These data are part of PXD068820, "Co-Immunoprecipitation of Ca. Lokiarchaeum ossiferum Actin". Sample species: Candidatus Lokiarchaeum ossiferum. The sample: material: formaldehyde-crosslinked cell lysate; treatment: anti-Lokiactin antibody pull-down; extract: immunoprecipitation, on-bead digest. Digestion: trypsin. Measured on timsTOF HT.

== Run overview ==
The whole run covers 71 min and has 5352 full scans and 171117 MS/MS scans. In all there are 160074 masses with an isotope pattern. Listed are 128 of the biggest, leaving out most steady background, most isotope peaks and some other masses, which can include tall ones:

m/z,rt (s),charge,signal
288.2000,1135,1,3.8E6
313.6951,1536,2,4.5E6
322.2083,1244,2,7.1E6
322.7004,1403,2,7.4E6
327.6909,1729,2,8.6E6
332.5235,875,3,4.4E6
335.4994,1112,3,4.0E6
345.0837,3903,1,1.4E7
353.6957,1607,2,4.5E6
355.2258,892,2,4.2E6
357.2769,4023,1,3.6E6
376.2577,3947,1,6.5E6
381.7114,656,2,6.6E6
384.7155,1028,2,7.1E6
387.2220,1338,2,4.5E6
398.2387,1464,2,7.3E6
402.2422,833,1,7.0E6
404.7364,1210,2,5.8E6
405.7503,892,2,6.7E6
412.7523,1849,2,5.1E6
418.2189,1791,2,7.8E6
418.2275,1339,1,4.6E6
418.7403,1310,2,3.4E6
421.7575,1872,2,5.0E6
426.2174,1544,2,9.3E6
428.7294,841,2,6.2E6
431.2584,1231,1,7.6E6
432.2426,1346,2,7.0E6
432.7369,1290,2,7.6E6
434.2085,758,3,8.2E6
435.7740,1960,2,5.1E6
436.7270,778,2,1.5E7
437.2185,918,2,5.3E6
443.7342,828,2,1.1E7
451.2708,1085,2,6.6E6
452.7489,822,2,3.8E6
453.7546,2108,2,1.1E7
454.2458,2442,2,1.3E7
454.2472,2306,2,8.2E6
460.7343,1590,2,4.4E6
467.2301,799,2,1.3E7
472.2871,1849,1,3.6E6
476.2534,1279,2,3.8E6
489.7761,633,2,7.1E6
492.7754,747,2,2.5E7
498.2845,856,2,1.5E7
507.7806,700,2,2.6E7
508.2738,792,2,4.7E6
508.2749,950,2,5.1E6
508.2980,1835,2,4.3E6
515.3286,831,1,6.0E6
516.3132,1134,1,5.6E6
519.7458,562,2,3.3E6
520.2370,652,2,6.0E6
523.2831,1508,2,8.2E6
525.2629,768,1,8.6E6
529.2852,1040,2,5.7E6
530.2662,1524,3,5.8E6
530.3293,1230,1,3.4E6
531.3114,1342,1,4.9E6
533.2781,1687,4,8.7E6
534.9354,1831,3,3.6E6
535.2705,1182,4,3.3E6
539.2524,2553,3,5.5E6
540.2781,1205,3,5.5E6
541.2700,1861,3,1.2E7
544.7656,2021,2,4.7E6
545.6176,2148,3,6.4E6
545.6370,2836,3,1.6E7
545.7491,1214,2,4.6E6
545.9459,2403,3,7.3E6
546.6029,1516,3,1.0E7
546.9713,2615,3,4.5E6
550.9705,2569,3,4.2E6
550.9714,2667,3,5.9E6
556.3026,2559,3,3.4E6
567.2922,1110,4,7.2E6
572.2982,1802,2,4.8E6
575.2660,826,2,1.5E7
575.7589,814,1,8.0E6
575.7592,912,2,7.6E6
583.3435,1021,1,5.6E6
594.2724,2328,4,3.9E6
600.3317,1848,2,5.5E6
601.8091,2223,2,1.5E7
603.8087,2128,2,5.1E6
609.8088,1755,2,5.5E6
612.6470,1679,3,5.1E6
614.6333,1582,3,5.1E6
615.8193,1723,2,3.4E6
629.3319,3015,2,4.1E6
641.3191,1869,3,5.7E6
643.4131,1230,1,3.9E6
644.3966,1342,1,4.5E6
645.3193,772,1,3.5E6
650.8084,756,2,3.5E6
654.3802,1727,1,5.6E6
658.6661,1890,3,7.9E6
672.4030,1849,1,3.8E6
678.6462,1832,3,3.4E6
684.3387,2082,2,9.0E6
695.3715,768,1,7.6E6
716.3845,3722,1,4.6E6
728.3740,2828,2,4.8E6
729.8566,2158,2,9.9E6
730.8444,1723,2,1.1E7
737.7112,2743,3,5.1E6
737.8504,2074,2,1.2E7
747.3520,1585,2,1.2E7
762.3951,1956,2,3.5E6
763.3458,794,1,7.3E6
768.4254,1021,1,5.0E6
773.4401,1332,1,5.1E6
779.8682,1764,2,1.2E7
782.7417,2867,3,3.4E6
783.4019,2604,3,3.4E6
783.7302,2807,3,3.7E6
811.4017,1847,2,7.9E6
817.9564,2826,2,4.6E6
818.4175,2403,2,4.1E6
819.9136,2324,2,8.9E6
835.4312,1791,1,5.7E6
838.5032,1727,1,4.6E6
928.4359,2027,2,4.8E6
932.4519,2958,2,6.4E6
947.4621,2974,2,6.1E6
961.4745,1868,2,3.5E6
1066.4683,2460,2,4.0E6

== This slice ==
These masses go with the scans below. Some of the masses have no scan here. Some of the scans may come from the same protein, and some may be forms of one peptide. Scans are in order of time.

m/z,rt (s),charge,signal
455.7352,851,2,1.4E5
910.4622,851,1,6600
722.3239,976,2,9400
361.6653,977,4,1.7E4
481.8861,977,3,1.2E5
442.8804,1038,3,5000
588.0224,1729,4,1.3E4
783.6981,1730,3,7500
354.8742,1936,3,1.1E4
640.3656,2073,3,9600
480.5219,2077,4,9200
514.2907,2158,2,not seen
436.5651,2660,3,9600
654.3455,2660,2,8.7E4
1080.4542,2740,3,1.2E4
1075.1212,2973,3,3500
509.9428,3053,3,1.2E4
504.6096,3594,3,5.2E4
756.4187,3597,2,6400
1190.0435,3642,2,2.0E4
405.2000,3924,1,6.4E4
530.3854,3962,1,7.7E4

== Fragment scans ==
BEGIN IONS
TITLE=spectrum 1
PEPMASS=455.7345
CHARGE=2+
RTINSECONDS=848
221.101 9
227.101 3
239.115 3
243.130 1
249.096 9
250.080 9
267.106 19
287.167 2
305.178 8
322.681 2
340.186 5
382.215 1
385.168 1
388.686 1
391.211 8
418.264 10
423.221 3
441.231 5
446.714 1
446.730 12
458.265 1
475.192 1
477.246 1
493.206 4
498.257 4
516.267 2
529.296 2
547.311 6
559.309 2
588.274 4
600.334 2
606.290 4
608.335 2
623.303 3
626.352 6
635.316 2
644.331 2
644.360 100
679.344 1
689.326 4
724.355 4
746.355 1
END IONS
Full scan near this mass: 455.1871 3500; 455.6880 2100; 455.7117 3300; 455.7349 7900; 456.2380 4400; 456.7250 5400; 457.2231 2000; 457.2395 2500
Ion assignments: 227.10 PE internal, 239.12 a2, 249.10 b2-H2O, 267.11 b2, 287.17 y3-H2O, 305.18 y3, 322.68 y6^2, 340.19 PEL internal, 382.22 y7-H2O^2, 391.21 y7^2, 418.26 y4, 441.23 PELT internal, 446.73 precursor-H2O^2, 475.19 b4-H2O, 477.25 HPEL internal, 493.21 b4, 498.26 PELTG internal, 529.30 y5-H2O, 547.31 y5, 588.27 b5-H2O, 606.29 b5, 626.35 y6-H2O, 644.36 y6, 689.33 b6-H2O, 746.36 b7-H2O
Peptide: EHPELTGK [0.99]
From: Dihydromethanophenazine:CoB--CoM heterodisulfide reductase subunit D (NEF87_004857, A0ABY6HYH4)

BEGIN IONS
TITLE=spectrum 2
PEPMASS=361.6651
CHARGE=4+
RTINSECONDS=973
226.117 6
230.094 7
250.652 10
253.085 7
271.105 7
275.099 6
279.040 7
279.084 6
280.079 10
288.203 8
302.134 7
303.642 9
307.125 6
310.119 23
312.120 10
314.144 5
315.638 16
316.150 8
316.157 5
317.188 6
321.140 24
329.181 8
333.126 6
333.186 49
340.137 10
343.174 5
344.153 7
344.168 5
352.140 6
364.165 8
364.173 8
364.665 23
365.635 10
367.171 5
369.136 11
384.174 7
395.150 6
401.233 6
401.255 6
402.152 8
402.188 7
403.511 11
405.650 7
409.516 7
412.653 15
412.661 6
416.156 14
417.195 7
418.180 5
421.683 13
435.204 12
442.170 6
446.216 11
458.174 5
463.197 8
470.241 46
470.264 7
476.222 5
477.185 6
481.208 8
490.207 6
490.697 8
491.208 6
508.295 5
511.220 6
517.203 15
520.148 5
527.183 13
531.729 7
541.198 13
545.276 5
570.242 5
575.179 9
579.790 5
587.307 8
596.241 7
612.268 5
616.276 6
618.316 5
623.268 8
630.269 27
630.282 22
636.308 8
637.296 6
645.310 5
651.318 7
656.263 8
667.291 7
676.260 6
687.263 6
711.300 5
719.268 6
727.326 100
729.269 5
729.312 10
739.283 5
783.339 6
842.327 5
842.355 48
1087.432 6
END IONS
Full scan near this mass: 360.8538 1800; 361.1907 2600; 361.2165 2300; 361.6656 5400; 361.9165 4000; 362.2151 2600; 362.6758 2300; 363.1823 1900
Ion assignments: 307.13 y5-NH3^2, 315.64 y5^2, 316.16 y3-NH3, 333.19 y3, 364.17 y6^2, 395.15 PC[Carbamidomethyl]H internal, 416.16 YHD internal, 421.68 y7^2, 470.24 y4, 481.21 y8-H2O^2, 490.21 y8^2, 517.20 TYHD internal, 612.27 y5-H2O, 630.28 y5, 727.33 y6, 842.36 y7
Peptide: TVTYHDPC[Carbamidomethyl]HTGR [0.99]
From: Dihydromethanophenazine:CoB--CoM heterodisulfide reductase subunit D (NEF87_004857, A0ABY6HYH4)

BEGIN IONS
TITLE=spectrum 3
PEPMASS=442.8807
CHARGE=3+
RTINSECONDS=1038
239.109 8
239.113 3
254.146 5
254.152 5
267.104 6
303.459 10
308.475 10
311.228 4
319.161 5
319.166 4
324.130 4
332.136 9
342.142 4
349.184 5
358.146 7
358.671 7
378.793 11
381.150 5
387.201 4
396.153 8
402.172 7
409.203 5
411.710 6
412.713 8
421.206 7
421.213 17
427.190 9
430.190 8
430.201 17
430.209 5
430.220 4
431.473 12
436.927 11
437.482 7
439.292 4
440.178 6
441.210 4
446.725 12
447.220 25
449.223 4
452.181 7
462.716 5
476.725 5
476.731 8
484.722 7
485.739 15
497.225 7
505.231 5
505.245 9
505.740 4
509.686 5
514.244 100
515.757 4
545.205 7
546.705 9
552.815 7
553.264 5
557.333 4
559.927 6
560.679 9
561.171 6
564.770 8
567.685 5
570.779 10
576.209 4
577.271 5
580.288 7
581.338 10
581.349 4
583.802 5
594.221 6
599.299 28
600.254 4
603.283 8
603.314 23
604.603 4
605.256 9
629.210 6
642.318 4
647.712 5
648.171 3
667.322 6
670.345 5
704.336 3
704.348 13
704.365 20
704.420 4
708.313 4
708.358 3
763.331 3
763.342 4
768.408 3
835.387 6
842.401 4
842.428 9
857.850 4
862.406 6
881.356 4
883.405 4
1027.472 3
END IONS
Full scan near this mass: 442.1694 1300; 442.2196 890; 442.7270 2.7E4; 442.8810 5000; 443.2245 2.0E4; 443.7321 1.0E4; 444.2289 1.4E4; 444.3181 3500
Ion assignments: 319.16 y3, 324.13 GEH internal, 421.21 y8^2, 430.19 y4-NH3, 447.22 y4, 476.73 y9-H2O^2, 485.74 y9^2, 505.25 y10-H2O^2, 505.74 y10-NH3^2, 514.24 y10^2, 570.78 y11^2, 599.30 y12^2, 603.31 y6, 605.26 b6-H2O, 704.37 y7, 763.34 b8-H2O, 862.41 b9-H2O, 1027.47 y10
Peptide: EGIGEHTGVQGDK [0.99]
From: Dihydromethanophenazine:CoB--CoM heterodisulfide reductase subunit D (NEF87_004857, A0ABY6HYH4)

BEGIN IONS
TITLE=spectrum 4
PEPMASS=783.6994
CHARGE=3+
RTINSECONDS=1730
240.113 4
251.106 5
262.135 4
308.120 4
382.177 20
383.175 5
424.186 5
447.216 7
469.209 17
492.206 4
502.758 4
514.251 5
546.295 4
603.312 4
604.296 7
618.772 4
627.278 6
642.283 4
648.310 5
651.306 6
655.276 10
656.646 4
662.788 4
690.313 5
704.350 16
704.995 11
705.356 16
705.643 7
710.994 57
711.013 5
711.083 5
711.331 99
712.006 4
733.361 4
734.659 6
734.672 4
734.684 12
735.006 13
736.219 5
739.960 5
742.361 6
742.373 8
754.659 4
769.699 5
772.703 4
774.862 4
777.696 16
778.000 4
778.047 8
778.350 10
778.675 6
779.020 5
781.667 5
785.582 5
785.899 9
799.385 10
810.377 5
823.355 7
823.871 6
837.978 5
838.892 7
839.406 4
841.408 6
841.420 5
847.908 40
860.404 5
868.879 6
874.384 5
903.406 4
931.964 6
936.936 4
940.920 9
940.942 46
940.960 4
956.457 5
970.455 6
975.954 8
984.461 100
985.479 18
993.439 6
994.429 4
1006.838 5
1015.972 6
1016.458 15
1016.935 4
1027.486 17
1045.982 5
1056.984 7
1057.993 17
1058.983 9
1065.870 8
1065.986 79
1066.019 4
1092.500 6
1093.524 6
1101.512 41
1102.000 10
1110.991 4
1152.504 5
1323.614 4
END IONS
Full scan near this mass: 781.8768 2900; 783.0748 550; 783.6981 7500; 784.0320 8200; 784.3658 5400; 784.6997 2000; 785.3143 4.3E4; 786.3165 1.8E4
Against scan 3, the neutral mass is about 1022.46 Da heavier. Recurring here: that scan's y4, y6, y7, y10 and y10^2.
Ion assignments: 251.11 YS internal, 262.14 y2, 382.18 b3, 447.22 y4, 469.21 b4, 514.25 y10^2, 546.30 y5, 603.31 y6, 627.28 a6, 655.28 b6, 656.65 y19^3, 690.31 b13^2, 704.35 y7, 710.99 y20^3, 711.33 y20^3 iso1, 733.36 y14-NH3^2, 734.67 y21^3, 777.70 precursor-H2O^3, 799.39 y15^2, 823.36 b15^2, 838.89 y16-H2O^2, 839.41 y16-NH3^2, 841.42 y8, 847.91 y16^2, 903.41 y17-H2O^2, 940.94 y18^2, 970.46 y9, 975.95 y19-NH3^2, 984.46 y19^2, 1015.97 b19^2, 1027.49 y10, 1056.98 y20-H2O^2, 1065.99 y20^2, 1092.50 y21-H2O^2, 1101.51 y21^2, 1102.00 b21^2, 1152.50 b10
Peptide: FAYSGEPDREGIGEHTGVQGDK [0.99]
From: Dihydromethanophenazine:CoB--CoM heterodisulfide reductase subunit D (NEF87_004857, A0ABY6HYH4)

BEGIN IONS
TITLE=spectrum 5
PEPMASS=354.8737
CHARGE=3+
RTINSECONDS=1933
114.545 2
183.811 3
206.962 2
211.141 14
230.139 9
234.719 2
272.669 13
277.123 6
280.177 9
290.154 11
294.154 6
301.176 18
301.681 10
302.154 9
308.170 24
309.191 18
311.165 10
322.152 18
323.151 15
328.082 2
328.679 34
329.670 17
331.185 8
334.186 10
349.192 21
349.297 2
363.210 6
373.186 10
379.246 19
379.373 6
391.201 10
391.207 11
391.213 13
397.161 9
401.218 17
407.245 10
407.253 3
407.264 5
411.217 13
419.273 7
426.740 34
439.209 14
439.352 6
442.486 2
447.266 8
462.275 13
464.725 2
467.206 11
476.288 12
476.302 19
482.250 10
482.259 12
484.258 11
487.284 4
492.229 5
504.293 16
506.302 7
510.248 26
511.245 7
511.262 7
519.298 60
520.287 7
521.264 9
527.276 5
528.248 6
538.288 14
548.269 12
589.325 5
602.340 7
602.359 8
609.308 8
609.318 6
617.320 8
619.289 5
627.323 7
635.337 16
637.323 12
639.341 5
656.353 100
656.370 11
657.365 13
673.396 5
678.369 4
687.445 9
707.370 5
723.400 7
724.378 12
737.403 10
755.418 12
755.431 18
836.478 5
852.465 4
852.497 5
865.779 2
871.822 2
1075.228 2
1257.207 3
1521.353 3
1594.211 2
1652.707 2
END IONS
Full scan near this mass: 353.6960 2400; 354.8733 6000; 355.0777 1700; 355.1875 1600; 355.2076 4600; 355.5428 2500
Ion assignments: 211.14 b2, 272.67 b5^2, 294.15 VHG internal, 301.18 b6^2, 302.15 GIM internal, 308.17 HGI internal, 328.68 y6^2, 334.19 PVH internal, 349.19 y3, 391.21 PVHG internal, 407.26 b4, 426.74 y8^2, 439.21 HGIM internal, 447.27 LPVH internal, 462.28 y4, 504.29 PVHGI internal, 519.30 y5, 656.35 y6, 755.42 y7, 852.47 y8
Peptide: PLPVHGIMAK [0.99]
From: Dihydromethanophenazine:CoB--CoM heterodisulfide reductase subunit D (NEF87_004857, A0ABY6HYH4)

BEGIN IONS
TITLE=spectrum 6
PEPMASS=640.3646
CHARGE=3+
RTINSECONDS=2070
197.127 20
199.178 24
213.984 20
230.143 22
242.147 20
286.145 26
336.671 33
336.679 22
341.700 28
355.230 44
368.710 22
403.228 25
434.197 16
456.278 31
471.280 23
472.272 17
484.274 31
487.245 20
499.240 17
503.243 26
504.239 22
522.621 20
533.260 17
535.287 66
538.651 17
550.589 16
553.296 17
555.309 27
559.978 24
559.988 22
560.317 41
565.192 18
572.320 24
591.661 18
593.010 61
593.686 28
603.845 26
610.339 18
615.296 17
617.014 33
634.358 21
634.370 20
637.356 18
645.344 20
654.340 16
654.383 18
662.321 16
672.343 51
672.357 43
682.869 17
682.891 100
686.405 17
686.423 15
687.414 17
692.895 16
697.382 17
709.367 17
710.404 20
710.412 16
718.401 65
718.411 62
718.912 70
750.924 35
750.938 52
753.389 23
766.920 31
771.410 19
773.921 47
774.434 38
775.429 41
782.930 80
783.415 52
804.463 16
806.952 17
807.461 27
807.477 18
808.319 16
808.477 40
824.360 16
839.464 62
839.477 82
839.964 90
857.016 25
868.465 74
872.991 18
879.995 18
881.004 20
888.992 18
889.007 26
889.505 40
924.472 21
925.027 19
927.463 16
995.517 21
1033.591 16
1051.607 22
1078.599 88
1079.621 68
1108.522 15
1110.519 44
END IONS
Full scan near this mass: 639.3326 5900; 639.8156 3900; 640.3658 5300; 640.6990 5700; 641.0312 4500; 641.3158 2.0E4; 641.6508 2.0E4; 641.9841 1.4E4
Ion assignments: 242.15 b3, 336.68 y6^2, 355.23 b4, 456.28 a5, 484.27 b5, 535.29 y5, 555.31 b6, 559.98 y16^3, 560.32 y16^3 iso1, 603.85 y11^2, 634.36 precursor-H2O^3, 654.38 y12^2, 672.34 y6, 682.89 y13^2, 686.41 y14-CH4SO^2, 692.90 b14^2, 718.41 y14^2, 718.91 y14^2 iso1, 750.92 y15-CH4SO^2, 771.41 y7, 773.92 y15-H2O^2, 782.93 y15^2, 804.46 y8-CH4SO, 807.46 y16-CH4SO^2, 839.48 y16^2, 868.47 y8, 880.00 y17-H2O^2, 889.01 y17^2, 889.51 y17^2 iso1, 1033.59 b11-H2O, 1051.61 b11, 1078.60 y10
Peptide: AAVIEAGTKPLPVHGIM[Oxidation]AK [0.99]
From: Dihydromethanophenazine:CoB--CoM heterodisulfide reductase subunit D (NEF87_004857, A0ABY6HYH4)

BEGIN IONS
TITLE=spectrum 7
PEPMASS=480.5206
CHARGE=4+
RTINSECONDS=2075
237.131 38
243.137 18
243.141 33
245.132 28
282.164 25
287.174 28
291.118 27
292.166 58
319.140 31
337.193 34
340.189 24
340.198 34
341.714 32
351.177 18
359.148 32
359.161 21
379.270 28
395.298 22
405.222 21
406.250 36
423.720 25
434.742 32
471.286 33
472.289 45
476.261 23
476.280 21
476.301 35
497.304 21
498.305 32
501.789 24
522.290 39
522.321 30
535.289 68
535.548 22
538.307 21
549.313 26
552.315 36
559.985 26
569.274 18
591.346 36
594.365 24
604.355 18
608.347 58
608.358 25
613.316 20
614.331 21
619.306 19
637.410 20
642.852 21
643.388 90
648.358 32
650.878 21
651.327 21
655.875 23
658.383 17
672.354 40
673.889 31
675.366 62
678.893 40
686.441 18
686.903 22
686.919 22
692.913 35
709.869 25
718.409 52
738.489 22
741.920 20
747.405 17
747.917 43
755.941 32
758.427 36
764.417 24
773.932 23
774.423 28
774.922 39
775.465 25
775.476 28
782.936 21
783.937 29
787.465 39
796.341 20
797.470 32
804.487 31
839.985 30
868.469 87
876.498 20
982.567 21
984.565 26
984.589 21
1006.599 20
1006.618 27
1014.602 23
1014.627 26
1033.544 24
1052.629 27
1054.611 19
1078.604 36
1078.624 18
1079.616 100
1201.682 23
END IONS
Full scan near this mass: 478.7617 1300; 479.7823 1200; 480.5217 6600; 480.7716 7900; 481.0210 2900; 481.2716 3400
Same neutral mass as scan 6, in a different charge state and at about the same time. Shared peaks include that scan's y5, y6, y8, y10, y14^2, y15^2 and y16^3.
Ion assignments: 434.74 y8^2, 476.26 precursor-NH3^4, 522.29 y15^3, 535.29 y5, 559.99 y16^3, 672.35 y6, 673.89 y13-H2O^2, 692.91 b14^2, 718.41 y14^2, 773.93 y15-H2O^2, 774.42 y15-NH3^2, 774.92 y15-NH3^2 iso1, 782.94 y15^2, 868.47 y8, 1078.60 y10
Peptide: AAVIEAGTKPLPVHGIM[Oxidation]AK [0.90]
From: Dihydromethanophenazine:CoB--CoM heterodisulfide reductase subunit D (NEF87_004857, A0ABY6HYH4)

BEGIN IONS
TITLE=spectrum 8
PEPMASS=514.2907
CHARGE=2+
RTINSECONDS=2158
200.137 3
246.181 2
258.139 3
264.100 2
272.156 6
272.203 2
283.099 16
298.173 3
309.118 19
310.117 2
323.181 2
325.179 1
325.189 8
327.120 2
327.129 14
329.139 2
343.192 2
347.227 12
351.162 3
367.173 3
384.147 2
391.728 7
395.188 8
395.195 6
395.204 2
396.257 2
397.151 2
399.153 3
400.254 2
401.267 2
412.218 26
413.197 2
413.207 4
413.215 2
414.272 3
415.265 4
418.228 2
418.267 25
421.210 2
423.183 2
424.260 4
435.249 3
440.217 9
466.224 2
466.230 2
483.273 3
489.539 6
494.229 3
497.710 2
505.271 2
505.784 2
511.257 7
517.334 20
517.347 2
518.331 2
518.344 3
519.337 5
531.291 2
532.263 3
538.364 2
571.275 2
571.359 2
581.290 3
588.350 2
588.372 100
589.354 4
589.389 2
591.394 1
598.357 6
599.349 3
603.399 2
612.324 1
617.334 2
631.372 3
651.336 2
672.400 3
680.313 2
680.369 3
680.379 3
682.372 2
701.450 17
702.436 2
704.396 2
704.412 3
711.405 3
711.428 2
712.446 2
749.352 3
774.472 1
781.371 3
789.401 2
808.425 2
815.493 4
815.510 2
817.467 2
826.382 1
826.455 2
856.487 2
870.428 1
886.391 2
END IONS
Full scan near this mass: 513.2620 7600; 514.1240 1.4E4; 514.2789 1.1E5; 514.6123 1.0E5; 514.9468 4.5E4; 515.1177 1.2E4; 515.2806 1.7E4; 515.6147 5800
Ion assignments: 246.18 y2, 309.12 b3-H2O, 327.13 b3, 347.23 y3, 400.25 y4-H2O, 412.22 a4, 418.27 y4, 423.18 b4-NH3, 440.22 b4, 494.23 b5-NH3, 505.78 precursor-NH3^2, 511.26 b5, 517.33 y5, 588.37 y6, 701.45 y7, 815.49 y8
Peptide: [Gln->pyro-Glu]-QTNIAVATVK [0.99]
From: Dihydromethanophenazine:CoB--CoM heterodisulfide reductase subunit D (NEF87_004857, A0ABY6HYH4)

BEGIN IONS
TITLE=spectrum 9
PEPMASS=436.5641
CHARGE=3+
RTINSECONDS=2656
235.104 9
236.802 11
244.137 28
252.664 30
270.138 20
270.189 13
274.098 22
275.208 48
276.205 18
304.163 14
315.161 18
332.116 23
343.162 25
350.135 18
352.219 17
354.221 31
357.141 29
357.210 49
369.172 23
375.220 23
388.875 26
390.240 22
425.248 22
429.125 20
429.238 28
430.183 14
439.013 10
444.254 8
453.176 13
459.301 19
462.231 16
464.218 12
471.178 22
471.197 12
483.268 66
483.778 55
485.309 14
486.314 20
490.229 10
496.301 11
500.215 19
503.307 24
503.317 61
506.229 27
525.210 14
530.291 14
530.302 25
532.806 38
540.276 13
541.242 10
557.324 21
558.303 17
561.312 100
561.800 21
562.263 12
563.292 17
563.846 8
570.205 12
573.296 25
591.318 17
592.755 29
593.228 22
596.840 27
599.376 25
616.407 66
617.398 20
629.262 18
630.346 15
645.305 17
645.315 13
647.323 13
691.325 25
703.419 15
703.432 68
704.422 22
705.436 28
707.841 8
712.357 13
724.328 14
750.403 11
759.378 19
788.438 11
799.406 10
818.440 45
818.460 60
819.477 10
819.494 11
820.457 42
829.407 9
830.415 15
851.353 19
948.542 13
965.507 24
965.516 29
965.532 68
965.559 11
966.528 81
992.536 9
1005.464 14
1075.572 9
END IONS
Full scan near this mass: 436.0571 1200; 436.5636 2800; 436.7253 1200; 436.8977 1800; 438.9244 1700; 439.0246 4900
Ion assignments: 275.21 y2, 304.16 GVF internal, 343.16 b4, 350.14 FDS internal, 352.22 y6^2, 357.21 IDK internal, 390.24 y3, 462.23 a5, 483.27 y8^2, 485.31 y4-H2O, 490.23 b5, 503.32 y4, 532.81 y9^2, 561.31 y10^2, 596.84 y11^2, 599.38 y5-NH3, 616.41 y5, 703.43 y6, 818.46 y7, 965.53 y8, 966.53 y8 iso1
Peptide: DAGVFDSIIDKK [0.99]
From: Dihydromethanophenazine:CoB--CoM heterodisulfide reductase subunit D (NEF87_004857, A0ABY6HYH4)

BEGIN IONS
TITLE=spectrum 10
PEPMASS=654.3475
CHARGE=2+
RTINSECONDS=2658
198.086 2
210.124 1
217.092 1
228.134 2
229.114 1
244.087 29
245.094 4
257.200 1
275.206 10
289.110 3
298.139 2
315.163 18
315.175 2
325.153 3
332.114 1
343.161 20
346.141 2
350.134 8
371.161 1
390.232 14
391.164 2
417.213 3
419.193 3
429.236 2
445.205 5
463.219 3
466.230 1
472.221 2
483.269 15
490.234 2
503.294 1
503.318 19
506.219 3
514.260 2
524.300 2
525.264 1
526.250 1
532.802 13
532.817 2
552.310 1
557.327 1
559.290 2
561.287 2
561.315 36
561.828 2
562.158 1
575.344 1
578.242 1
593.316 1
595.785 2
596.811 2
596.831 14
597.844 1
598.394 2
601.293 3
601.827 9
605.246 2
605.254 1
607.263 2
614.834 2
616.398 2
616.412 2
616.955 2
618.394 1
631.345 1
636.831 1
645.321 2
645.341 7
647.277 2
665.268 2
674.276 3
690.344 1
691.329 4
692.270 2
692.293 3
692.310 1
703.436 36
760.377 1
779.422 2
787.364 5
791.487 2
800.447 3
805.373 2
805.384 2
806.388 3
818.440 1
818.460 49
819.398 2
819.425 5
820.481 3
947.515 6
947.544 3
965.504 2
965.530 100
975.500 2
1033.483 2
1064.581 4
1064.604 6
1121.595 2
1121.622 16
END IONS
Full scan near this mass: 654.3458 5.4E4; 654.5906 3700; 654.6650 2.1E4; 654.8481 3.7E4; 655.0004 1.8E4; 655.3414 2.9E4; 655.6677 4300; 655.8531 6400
The same neutral mass as scan 9, at another charge and at about the same time. The peaks in common include scan 9's y5, y6, y7, y8, y8^2, y9^2, y10^2 and y11^2.
Ion assignments: 228.13 AGV internal, 275.21 y2, 315.16 a4, 325.15 b4-H2O, 343.16 b4, 350.13 FDS internal, 390.23 y3, 419.19 GVFD internal, 429.24 DSII internal, 463.22 FDSI internal, 472.22 b5-H2O, 483.27 y8^2, 490.23 b5, 503.32 y4, 532.80 y9^2, 552.31 y10-H2O^2, 561.32 y10^2, 596.83 y11^2, 598.39 y5-H2O, 605.25 b6, 616.40 y5, 645.34 precursor-H2O^2, 674.28 b7-H2O, 692.29 b7, 703.44 y6, 787.36 b8-H2O, 800.45 y7-H2O, 805.37 b8, 818.46 y7, 947.52 y8-H2O, 965.53 y8, 1033.48 b10, 1064.60 y9, 1121.62 y10
Peptide: DAGVFDSIIDKK [0.99]
From: Dihydromethanophenazine:CoB--CoM heterodisulfide reductase subunit D (NEF87_004857, A0ABY6HYH4)

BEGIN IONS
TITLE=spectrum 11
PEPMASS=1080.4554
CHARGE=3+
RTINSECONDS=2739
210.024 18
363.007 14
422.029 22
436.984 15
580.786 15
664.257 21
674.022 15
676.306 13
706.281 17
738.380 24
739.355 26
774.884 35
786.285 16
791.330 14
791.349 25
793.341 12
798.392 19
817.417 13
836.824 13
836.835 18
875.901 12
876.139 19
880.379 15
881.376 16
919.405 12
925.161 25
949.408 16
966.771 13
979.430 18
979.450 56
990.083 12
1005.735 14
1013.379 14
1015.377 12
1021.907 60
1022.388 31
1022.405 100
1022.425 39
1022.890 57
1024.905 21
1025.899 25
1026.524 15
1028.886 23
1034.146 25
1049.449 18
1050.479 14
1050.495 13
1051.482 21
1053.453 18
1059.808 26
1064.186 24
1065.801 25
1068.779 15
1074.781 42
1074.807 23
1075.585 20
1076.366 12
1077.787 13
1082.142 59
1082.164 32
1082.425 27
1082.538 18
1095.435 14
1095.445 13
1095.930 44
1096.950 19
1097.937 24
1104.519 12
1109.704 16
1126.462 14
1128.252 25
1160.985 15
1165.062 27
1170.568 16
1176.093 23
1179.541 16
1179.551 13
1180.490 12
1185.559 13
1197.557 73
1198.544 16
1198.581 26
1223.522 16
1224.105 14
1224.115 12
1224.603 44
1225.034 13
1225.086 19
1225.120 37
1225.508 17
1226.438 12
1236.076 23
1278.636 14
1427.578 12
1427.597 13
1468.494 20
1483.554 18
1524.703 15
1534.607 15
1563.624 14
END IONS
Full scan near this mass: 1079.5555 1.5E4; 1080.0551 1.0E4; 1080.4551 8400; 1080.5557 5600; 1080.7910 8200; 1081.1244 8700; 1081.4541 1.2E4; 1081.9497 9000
Ion assignments: 676.31 b6-H2O, 706.28 y12^2, 786.29 y13^2, 791.35 y6, 836.82 y14^2, 880.38 b8, 881.38 b8 iso1, 919.41 y7, 979.45 b9, 1013.38 y17-NH3^2, 1021.91 y17^2, 1022.41 y17^2 iso1, 1050.48 b10, 1074.78 precursor-NH3^3, 1095.44 y18^2, 1096.95 b19^2, 1160.99 b21^2, 1179.54 b11-H2O, 1180.49 y20^2, 1197.56 b11
Peptide: EHGQEIADVAFPC[Carbamidomethyl]ITC[Carbamidomethyl]GM[Oxidation]C[Carbamidomethyl]GAQC[Carbamidomethyl]ENNVR [0.90]
From: Dihydromethanophenazine:CoB--CoM heterodisulfide reductase subunit D (NEF87_004857, A0ABY6HYH4)

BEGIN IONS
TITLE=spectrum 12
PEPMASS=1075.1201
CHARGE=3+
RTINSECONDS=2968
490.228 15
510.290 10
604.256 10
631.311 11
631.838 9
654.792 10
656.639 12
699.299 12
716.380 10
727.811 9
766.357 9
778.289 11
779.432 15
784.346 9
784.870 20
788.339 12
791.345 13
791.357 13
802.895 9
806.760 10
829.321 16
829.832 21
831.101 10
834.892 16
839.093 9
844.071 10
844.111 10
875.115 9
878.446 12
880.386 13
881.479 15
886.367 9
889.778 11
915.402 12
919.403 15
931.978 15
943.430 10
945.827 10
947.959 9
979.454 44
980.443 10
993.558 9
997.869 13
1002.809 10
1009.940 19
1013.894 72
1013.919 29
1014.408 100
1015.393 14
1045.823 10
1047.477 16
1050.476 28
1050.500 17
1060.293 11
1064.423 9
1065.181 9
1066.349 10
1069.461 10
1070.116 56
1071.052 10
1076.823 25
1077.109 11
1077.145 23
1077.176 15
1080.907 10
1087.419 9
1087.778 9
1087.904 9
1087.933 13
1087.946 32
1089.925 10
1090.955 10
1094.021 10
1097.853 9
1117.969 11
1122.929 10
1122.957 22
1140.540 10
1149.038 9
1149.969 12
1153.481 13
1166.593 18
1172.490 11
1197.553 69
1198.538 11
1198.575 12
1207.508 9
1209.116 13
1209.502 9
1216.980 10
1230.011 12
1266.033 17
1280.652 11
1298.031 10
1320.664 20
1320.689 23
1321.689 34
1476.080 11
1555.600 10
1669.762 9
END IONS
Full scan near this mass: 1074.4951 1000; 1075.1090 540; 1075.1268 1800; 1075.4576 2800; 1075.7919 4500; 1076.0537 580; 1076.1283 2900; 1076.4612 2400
Relative to scan 11, the neutral mass is about 16.01 Da lighter. Shared peaks include scan 11's b8, b9, b10, b11, y6 and y7. Moved by the same mass, divided by the ion's charge: scan 11's y13^2 to 778.29, y17^2 to 1013.89, y18^2 to 1087.42, y20^2 to 1172.49.
Ion assignments: 490.23 b9^2, 604.26 y10^2, 631.31 y5, 727.81 b13^2, 778.29 y13^2, 791.35 y6, 834.89 b15^2, 880.39 b8, 919.40 y7, 943.43 b17^2, 979.45 b9, 1013.89 y17^2, 1047.48 y9, 1050.48 b10, 1069.46 precursor-NH3^3, 1087.42 y18^2, 1122.96 y19^2, 1172.49 y20^2, 1197.55 b11, 1207.51 y10, 1230.01 y21^2, 1555.60 y13
Peptide: EHGQEIADVAFPC[Carbamidomethyl]ITC[Carbamidomethyl]GMC[Carbamidomethyl]GAQC[Carbamidomethyl]ENNVR [0.90]
From: Dihydromethanophenazine:CoB--CoM heterodisulfide reductase subunit D (NEF87_004857, A0ABY6HYH4)

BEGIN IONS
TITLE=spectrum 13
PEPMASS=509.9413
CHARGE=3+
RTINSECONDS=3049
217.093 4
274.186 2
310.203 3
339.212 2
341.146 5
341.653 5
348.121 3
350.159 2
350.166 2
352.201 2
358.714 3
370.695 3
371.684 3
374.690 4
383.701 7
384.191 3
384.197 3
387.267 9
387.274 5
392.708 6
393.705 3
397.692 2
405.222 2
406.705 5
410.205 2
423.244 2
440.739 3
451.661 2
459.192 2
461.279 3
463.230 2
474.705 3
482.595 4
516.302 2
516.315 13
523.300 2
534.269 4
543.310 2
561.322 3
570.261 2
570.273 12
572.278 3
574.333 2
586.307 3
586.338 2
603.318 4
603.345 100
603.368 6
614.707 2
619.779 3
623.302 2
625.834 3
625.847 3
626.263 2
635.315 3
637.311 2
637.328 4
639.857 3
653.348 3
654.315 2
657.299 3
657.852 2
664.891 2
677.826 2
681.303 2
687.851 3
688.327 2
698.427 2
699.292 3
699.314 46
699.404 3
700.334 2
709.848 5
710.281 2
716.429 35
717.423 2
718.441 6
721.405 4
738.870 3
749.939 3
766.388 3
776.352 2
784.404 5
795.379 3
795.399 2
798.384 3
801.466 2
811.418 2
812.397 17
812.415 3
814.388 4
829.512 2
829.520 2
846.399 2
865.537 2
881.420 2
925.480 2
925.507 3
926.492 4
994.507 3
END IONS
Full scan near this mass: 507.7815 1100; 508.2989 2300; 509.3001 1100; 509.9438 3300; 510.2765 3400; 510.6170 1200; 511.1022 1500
Ion assignments: 274.19 y2, 348.12 AM[Oxidation]E internal, 350.16 b6^2, 352.20 b3, 358.71 y6^2, 387.27 y3, 397.69 b7-H2O^2, 405.22 b4-H2O, 406.71 b7^2, 516.32 y4, 570.27 b5, 603.35 y5, 635.32 b6-CH4SO, 681.30 b6-H2O, 698.43 y6-H2O, 699.31 b6, 699.40 y6-NH3, 716.43 y6, 784.40 a7, 812.40 b7, 829.51 y7, 925.48 b8, 994.51 b9-H2O
Peptide: TIHAM[Oxidation]ELISELVR [0.99]
From: Dihydromethanophenazine:CoB--CoM heterodisulfide reductase subunit D (NEF87_004857, A0ABY6HYH4)

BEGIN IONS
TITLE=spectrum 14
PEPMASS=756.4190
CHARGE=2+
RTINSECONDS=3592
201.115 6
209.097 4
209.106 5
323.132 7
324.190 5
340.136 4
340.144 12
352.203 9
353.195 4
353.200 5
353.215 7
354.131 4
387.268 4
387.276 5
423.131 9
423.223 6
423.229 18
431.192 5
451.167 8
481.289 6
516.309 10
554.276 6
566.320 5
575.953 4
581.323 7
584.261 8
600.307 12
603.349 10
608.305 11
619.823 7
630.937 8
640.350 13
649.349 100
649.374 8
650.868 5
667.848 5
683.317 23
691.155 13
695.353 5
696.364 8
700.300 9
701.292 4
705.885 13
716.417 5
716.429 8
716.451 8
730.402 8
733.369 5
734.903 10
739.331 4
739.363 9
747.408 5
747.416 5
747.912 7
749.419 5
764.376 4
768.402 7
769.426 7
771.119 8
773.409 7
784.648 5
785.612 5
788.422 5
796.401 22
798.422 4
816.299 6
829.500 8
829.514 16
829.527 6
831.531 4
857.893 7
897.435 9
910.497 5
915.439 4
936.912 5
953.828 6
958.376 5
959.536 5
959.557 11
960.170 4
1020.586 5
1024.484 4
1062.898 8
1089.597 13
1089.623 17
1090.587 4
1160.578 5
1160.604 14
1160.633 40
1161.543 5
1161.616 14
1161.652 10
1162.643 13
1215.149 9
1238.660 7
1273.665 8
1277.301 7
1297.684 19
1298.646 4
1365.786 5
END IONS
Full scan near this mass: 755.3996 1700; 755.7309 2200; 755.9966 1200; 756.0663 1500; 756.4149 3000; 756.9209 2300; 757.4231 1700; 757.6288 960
Compared with scan 13, the neutral mass is about 15.98 Da lighter. The peaks in common include that scan's b3, y3, y4, y5, y6 and y7. Moved by the same mass: scan 13's b7 to 796.40.
Ion assignments: 340.14 HAM internal, 352.20 b3, 387.27 y3, 423.23 b4, 516.31 y4, 554.28 b5, 603.35 y5, 619.82 b11^2, 640.35 y11-H2O^2, 649.35 y11^2, 683.32 b6, 705.89 y12^2, 716.43 y6, 747.41 precursor-H2O^2, 747.91 precursor-NH3^2, 768.40 a7, 796.40 b7, 829.51 y7, 1089.60 y9, 1160.63 y10, 1238.66 b11, 1297.68 y11
Peptide: TIHAMELISELVR [0.99]
From: Dihydromethanophenazine:CoB--CoM heterodisulfide reductase subunit D (NEF87_004857, A0ABY6HYH4)

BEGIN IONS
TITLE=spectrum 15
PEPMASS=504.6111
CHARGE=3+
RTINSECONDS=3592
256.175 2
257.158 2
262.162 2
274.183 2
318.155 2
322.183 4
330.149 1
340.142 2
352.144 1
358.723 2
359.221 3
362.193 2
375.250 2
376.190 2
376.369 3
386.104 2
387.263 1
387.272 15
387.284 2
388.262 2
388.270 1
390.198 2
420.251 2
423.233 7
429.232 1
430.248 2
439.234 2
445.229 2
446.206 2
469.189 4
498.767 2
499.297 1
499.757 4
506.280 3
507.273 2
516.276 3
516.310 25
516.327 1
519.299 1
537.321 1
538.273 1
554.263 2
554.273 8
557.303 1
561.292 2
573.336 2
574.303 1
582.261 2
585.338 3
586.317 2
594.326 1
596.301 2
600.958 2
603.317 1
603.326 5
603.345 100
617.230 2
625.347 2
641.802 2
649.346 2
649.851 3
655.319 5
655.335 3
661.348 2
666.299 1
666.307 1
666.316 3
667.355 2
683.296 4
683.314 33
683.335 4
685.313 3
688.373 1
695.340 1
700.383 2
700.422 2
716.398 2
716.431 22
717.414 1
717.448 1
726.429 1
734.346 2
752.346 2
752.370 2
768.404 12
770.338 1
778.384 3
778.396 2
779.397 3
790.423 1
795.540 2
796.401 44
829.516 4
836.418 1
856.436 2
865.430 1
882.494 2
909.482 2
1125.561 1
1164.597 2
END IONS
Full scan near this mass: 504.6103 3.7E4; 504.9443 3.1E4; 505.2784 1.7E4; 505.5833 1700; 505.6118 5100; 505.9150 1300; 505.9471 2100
The same neutral mass as scan 14, in a different charge state and at about the same time. Shared peaks include that scan's b6, b7, y3, y4, y5, y6, y7 and y11^2.
Ion assignments: 256.18 y2-H2O, 257.16 y2-NH3, 274.18 y2, 340.14 HAM internal, 358.72 y6^2, 387.27 y3, 423.23 b4, 429.23 SELV internal, 469.19 HAME internal, 498.77 b9^2, 499.30 y4-NH3, 516.31 y4, 554.27 b5, 585.34 y5-H2O, 586.32 y5-NH3, 603.35 y5, 649.35 y11^2, 649.85 y11^2 iso1, 655.32 a6, 683.31 b6, 716.43 y6, 768.40 a7, 778.40 b7-H2O, 796.40 b7, 829.52 y7, 909.48 b8, 1125.56 b10
Peptide: TIHAMELISELVR [0.99]
From: Dihydromethanophenazine:CoB--CoM heterodisulfide reductase subunit D (NEF87_004857, A0ABY6HYH4)

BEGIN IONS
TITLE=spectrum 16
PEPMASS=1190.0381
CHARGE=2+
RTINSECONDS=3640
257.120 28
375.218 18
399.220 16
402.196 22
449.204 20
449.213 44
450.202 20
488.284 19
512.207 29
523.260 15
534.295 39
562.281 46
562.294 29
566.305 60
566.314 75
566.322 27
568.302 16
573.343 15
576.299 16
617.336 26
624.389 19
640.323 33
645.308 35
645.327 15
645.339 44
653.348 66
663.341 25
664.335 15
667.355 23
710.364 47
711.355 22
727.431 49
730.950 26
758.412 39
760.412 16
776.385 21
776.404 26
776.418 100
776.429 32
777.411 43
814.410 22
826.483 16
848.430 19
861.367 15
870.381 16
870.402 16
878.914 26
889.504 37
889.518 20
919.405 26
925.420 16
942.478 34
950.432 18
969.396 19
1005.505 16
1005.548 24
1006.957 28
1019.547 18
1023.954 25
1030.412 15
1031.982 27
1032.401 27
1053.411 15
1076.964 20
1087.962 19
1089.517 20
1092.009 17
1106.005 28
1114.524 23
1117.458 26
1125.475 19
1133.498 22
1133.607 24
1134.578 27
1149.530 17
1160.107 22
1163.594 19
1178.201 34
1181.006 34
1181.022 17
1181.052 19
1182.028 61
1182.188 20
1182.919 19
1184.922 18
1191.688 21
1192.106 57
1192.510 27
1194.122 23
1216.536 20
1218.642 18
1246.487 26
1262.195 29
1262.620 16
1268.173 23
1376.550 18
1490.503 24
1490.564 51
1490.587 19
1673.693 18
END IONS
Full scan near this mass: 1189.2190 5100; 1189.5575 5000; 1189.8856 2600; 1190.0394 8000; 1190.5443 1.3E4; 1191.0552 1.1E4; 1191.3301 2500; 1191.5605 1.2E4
Ion assignments: 449.20 b4, 534.30 a5, 562.28 b5, 566.31 y4, 645.33 b6-H2O, 653.35 y5, 663.34 b6, 710.36 y6, 758.41 b7-H2O, 776.42 b7, 870.40 y7, 889.50 b8, 1030.41 y8, 1117.46 y9, 1133.50 y19^2, 1181.02 precursor-H2O^2, 1246.49 y10, 1262.62 b11, 1490.56 y12
Peptide: IGYDITILDEESC[Carbamidomethyl]C[Carbamidomethyl]GSPFFR [0.99]
From: Dihydromethanophenazine:CoB--CoM heterodisulfide reductase subunit D (NEF87_004857, A0ABY6HYH4)

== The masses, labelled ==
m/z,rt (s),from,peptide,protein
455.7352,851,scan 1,EHPELTGK,Dihydromethanophenazine:CoB--CoM heterodisulfide reductase subunit D (A0ABY6HYH4)
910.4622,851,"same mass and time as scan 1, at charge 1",EHPELTGK,Dihydromethanophenazine:CoB--CoM heterodisulfide reductase subunit D (A0ABY6HYH4)
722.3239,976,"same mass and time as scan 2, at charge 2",TVTYHDPC[Carbamidomethyl]HTGR,Dihydromethanophenazine:CoB--CoM heterodisulfide reductase subunit D (A0ABY6HYH4)
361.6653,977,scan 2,TVTYHDPC[Carbamidomethyl]HTGR,Dihydromethanophenazine:CoB--CoM heterodisulfide reductase subunit D (A0ABY6HYH4)
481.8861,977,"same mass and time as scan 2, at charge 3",TVTYHDPC[Carbamidomethyl]HTGR,Dihydromethanophenazine:CoB--CoM heterodisulfide reductase subunit D (A0ABY6HYH4)
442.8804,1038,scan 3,EGIGEHTGVQGDK,Dihydromethanophenazine:CoB--CoM heterodisulfide reductase subunit D (A0ABY6HYH4)
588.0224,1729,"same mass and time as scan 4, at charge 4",FAYSGEPDREGIGEHTGVQGDK,Dihydromethanophenazine:CoB--CoM heterodisulfide reductase subunit D (A0ABY6HYH4)
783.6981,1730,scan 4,FAYSGEPDREGIGEHTGVQGDK,Dihydromethanophenazine:CoB--CoM heterodisulfide reductase subunit D (A0ABY6HYH4)
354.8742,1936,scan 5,PLPVHGIMAK,Dihydromethanophenazine:CoB--CoM heterodisulfide reductase subunit D (A0ABY6HYH4)
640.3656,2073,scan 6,AAVIEAGTKPLPVHGIM[Oxidation]AK,Dihydromethanophenazine:CoB--CoM heterodisulfide reductase subunit D (A0ABY6HYH4)
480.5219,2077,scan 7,AAVIEAGTKPLPVHGIM[Oxidation]AK,Dihydromethanophenazine:CoB--CoM heterodisulfide reductase subunit D (A0ABY6HYH4)
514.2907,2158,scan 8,[Gln->pyro-Glu]-QTNIAVATVK,Dihydromethanophenazine:CoB--CoM heterodisulfide reductase subunit D (A0ABY6HYH4)
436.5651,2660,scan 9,DAGVFDSIIDKK,Dihydromethanophenazine:CoB--CoM heterodisulfide reductase subunit D (A0ABY6HYH4)
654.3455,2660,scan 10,DAGVFDSIIDKK,Dihydromethanophenazine:CoB--CoM heterodisulfide reductase subunit D (A0ABY6HYH4)
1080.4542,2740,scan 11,EHGQEIADVAFPC[Carbamidomethyl]ITC[Carbamidomethyl]GM[Oxidation]C[Carbamidomethyl]GAQC[Carbamidomethyl]ENNVR,Dihydromethanophenazine:CoB--CoM heterodisulfide reductase subunit D (A0ABY6HYH4)
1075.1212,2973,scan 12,EHGQEIADVAFPC[Carbamidomethyl]ITC[Carbamidomethyl]GMC[Carbamidomethyl]GAQC[Carbamidomethyl]ENNVR,Dihydromethanophenazine:CoB--CoM heterodisulfide reductase subunit D (A0ABY6HYH4)
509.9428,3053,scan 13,TIHAM[Oxidation]ELISELVR,Dihydromethanophenazine:CoB--CoM heterodisulfide reductase subunit D (A0ABY6HYH4)
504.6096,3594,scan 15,TIHAMELISELVR,Dihydromethanophenazine:CoB--CoM heterodisulfide reductase subunit D (A0ABY6HYH4)
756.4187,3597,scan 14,TIHAMELISELVR,Dihydromethanophenazine:CoB--CoM heterodisulfide reductase subunit D (A0ABY6HYH4)
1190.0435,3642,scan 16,IGYDITILDEESC[Carbamidomethyl]C[Carbamidomethyl]GSPFFR,Dihydromethanophenazine:CoB--CoM heterodisulfide reductase subunit D (A0ABY6HYH4)
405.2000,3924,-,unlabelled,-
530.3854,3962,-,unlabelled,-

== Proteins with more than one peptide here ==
- Scans 1, 2, 3, 4, 5, 6, 7, 8, 9, 10, 11, 12, 13, 14, 15 and 16: 11 peptides of Dihydromethanophenazine:CoB--CoM heterodisulfide reductase subunit D (NEF87_004857, A0ABY6HYH4). These scans cover residues 22-43, 85-112, 122-140, 162-173, 188-197, 202-221, 272-284 and 292-311 of its 469 residues.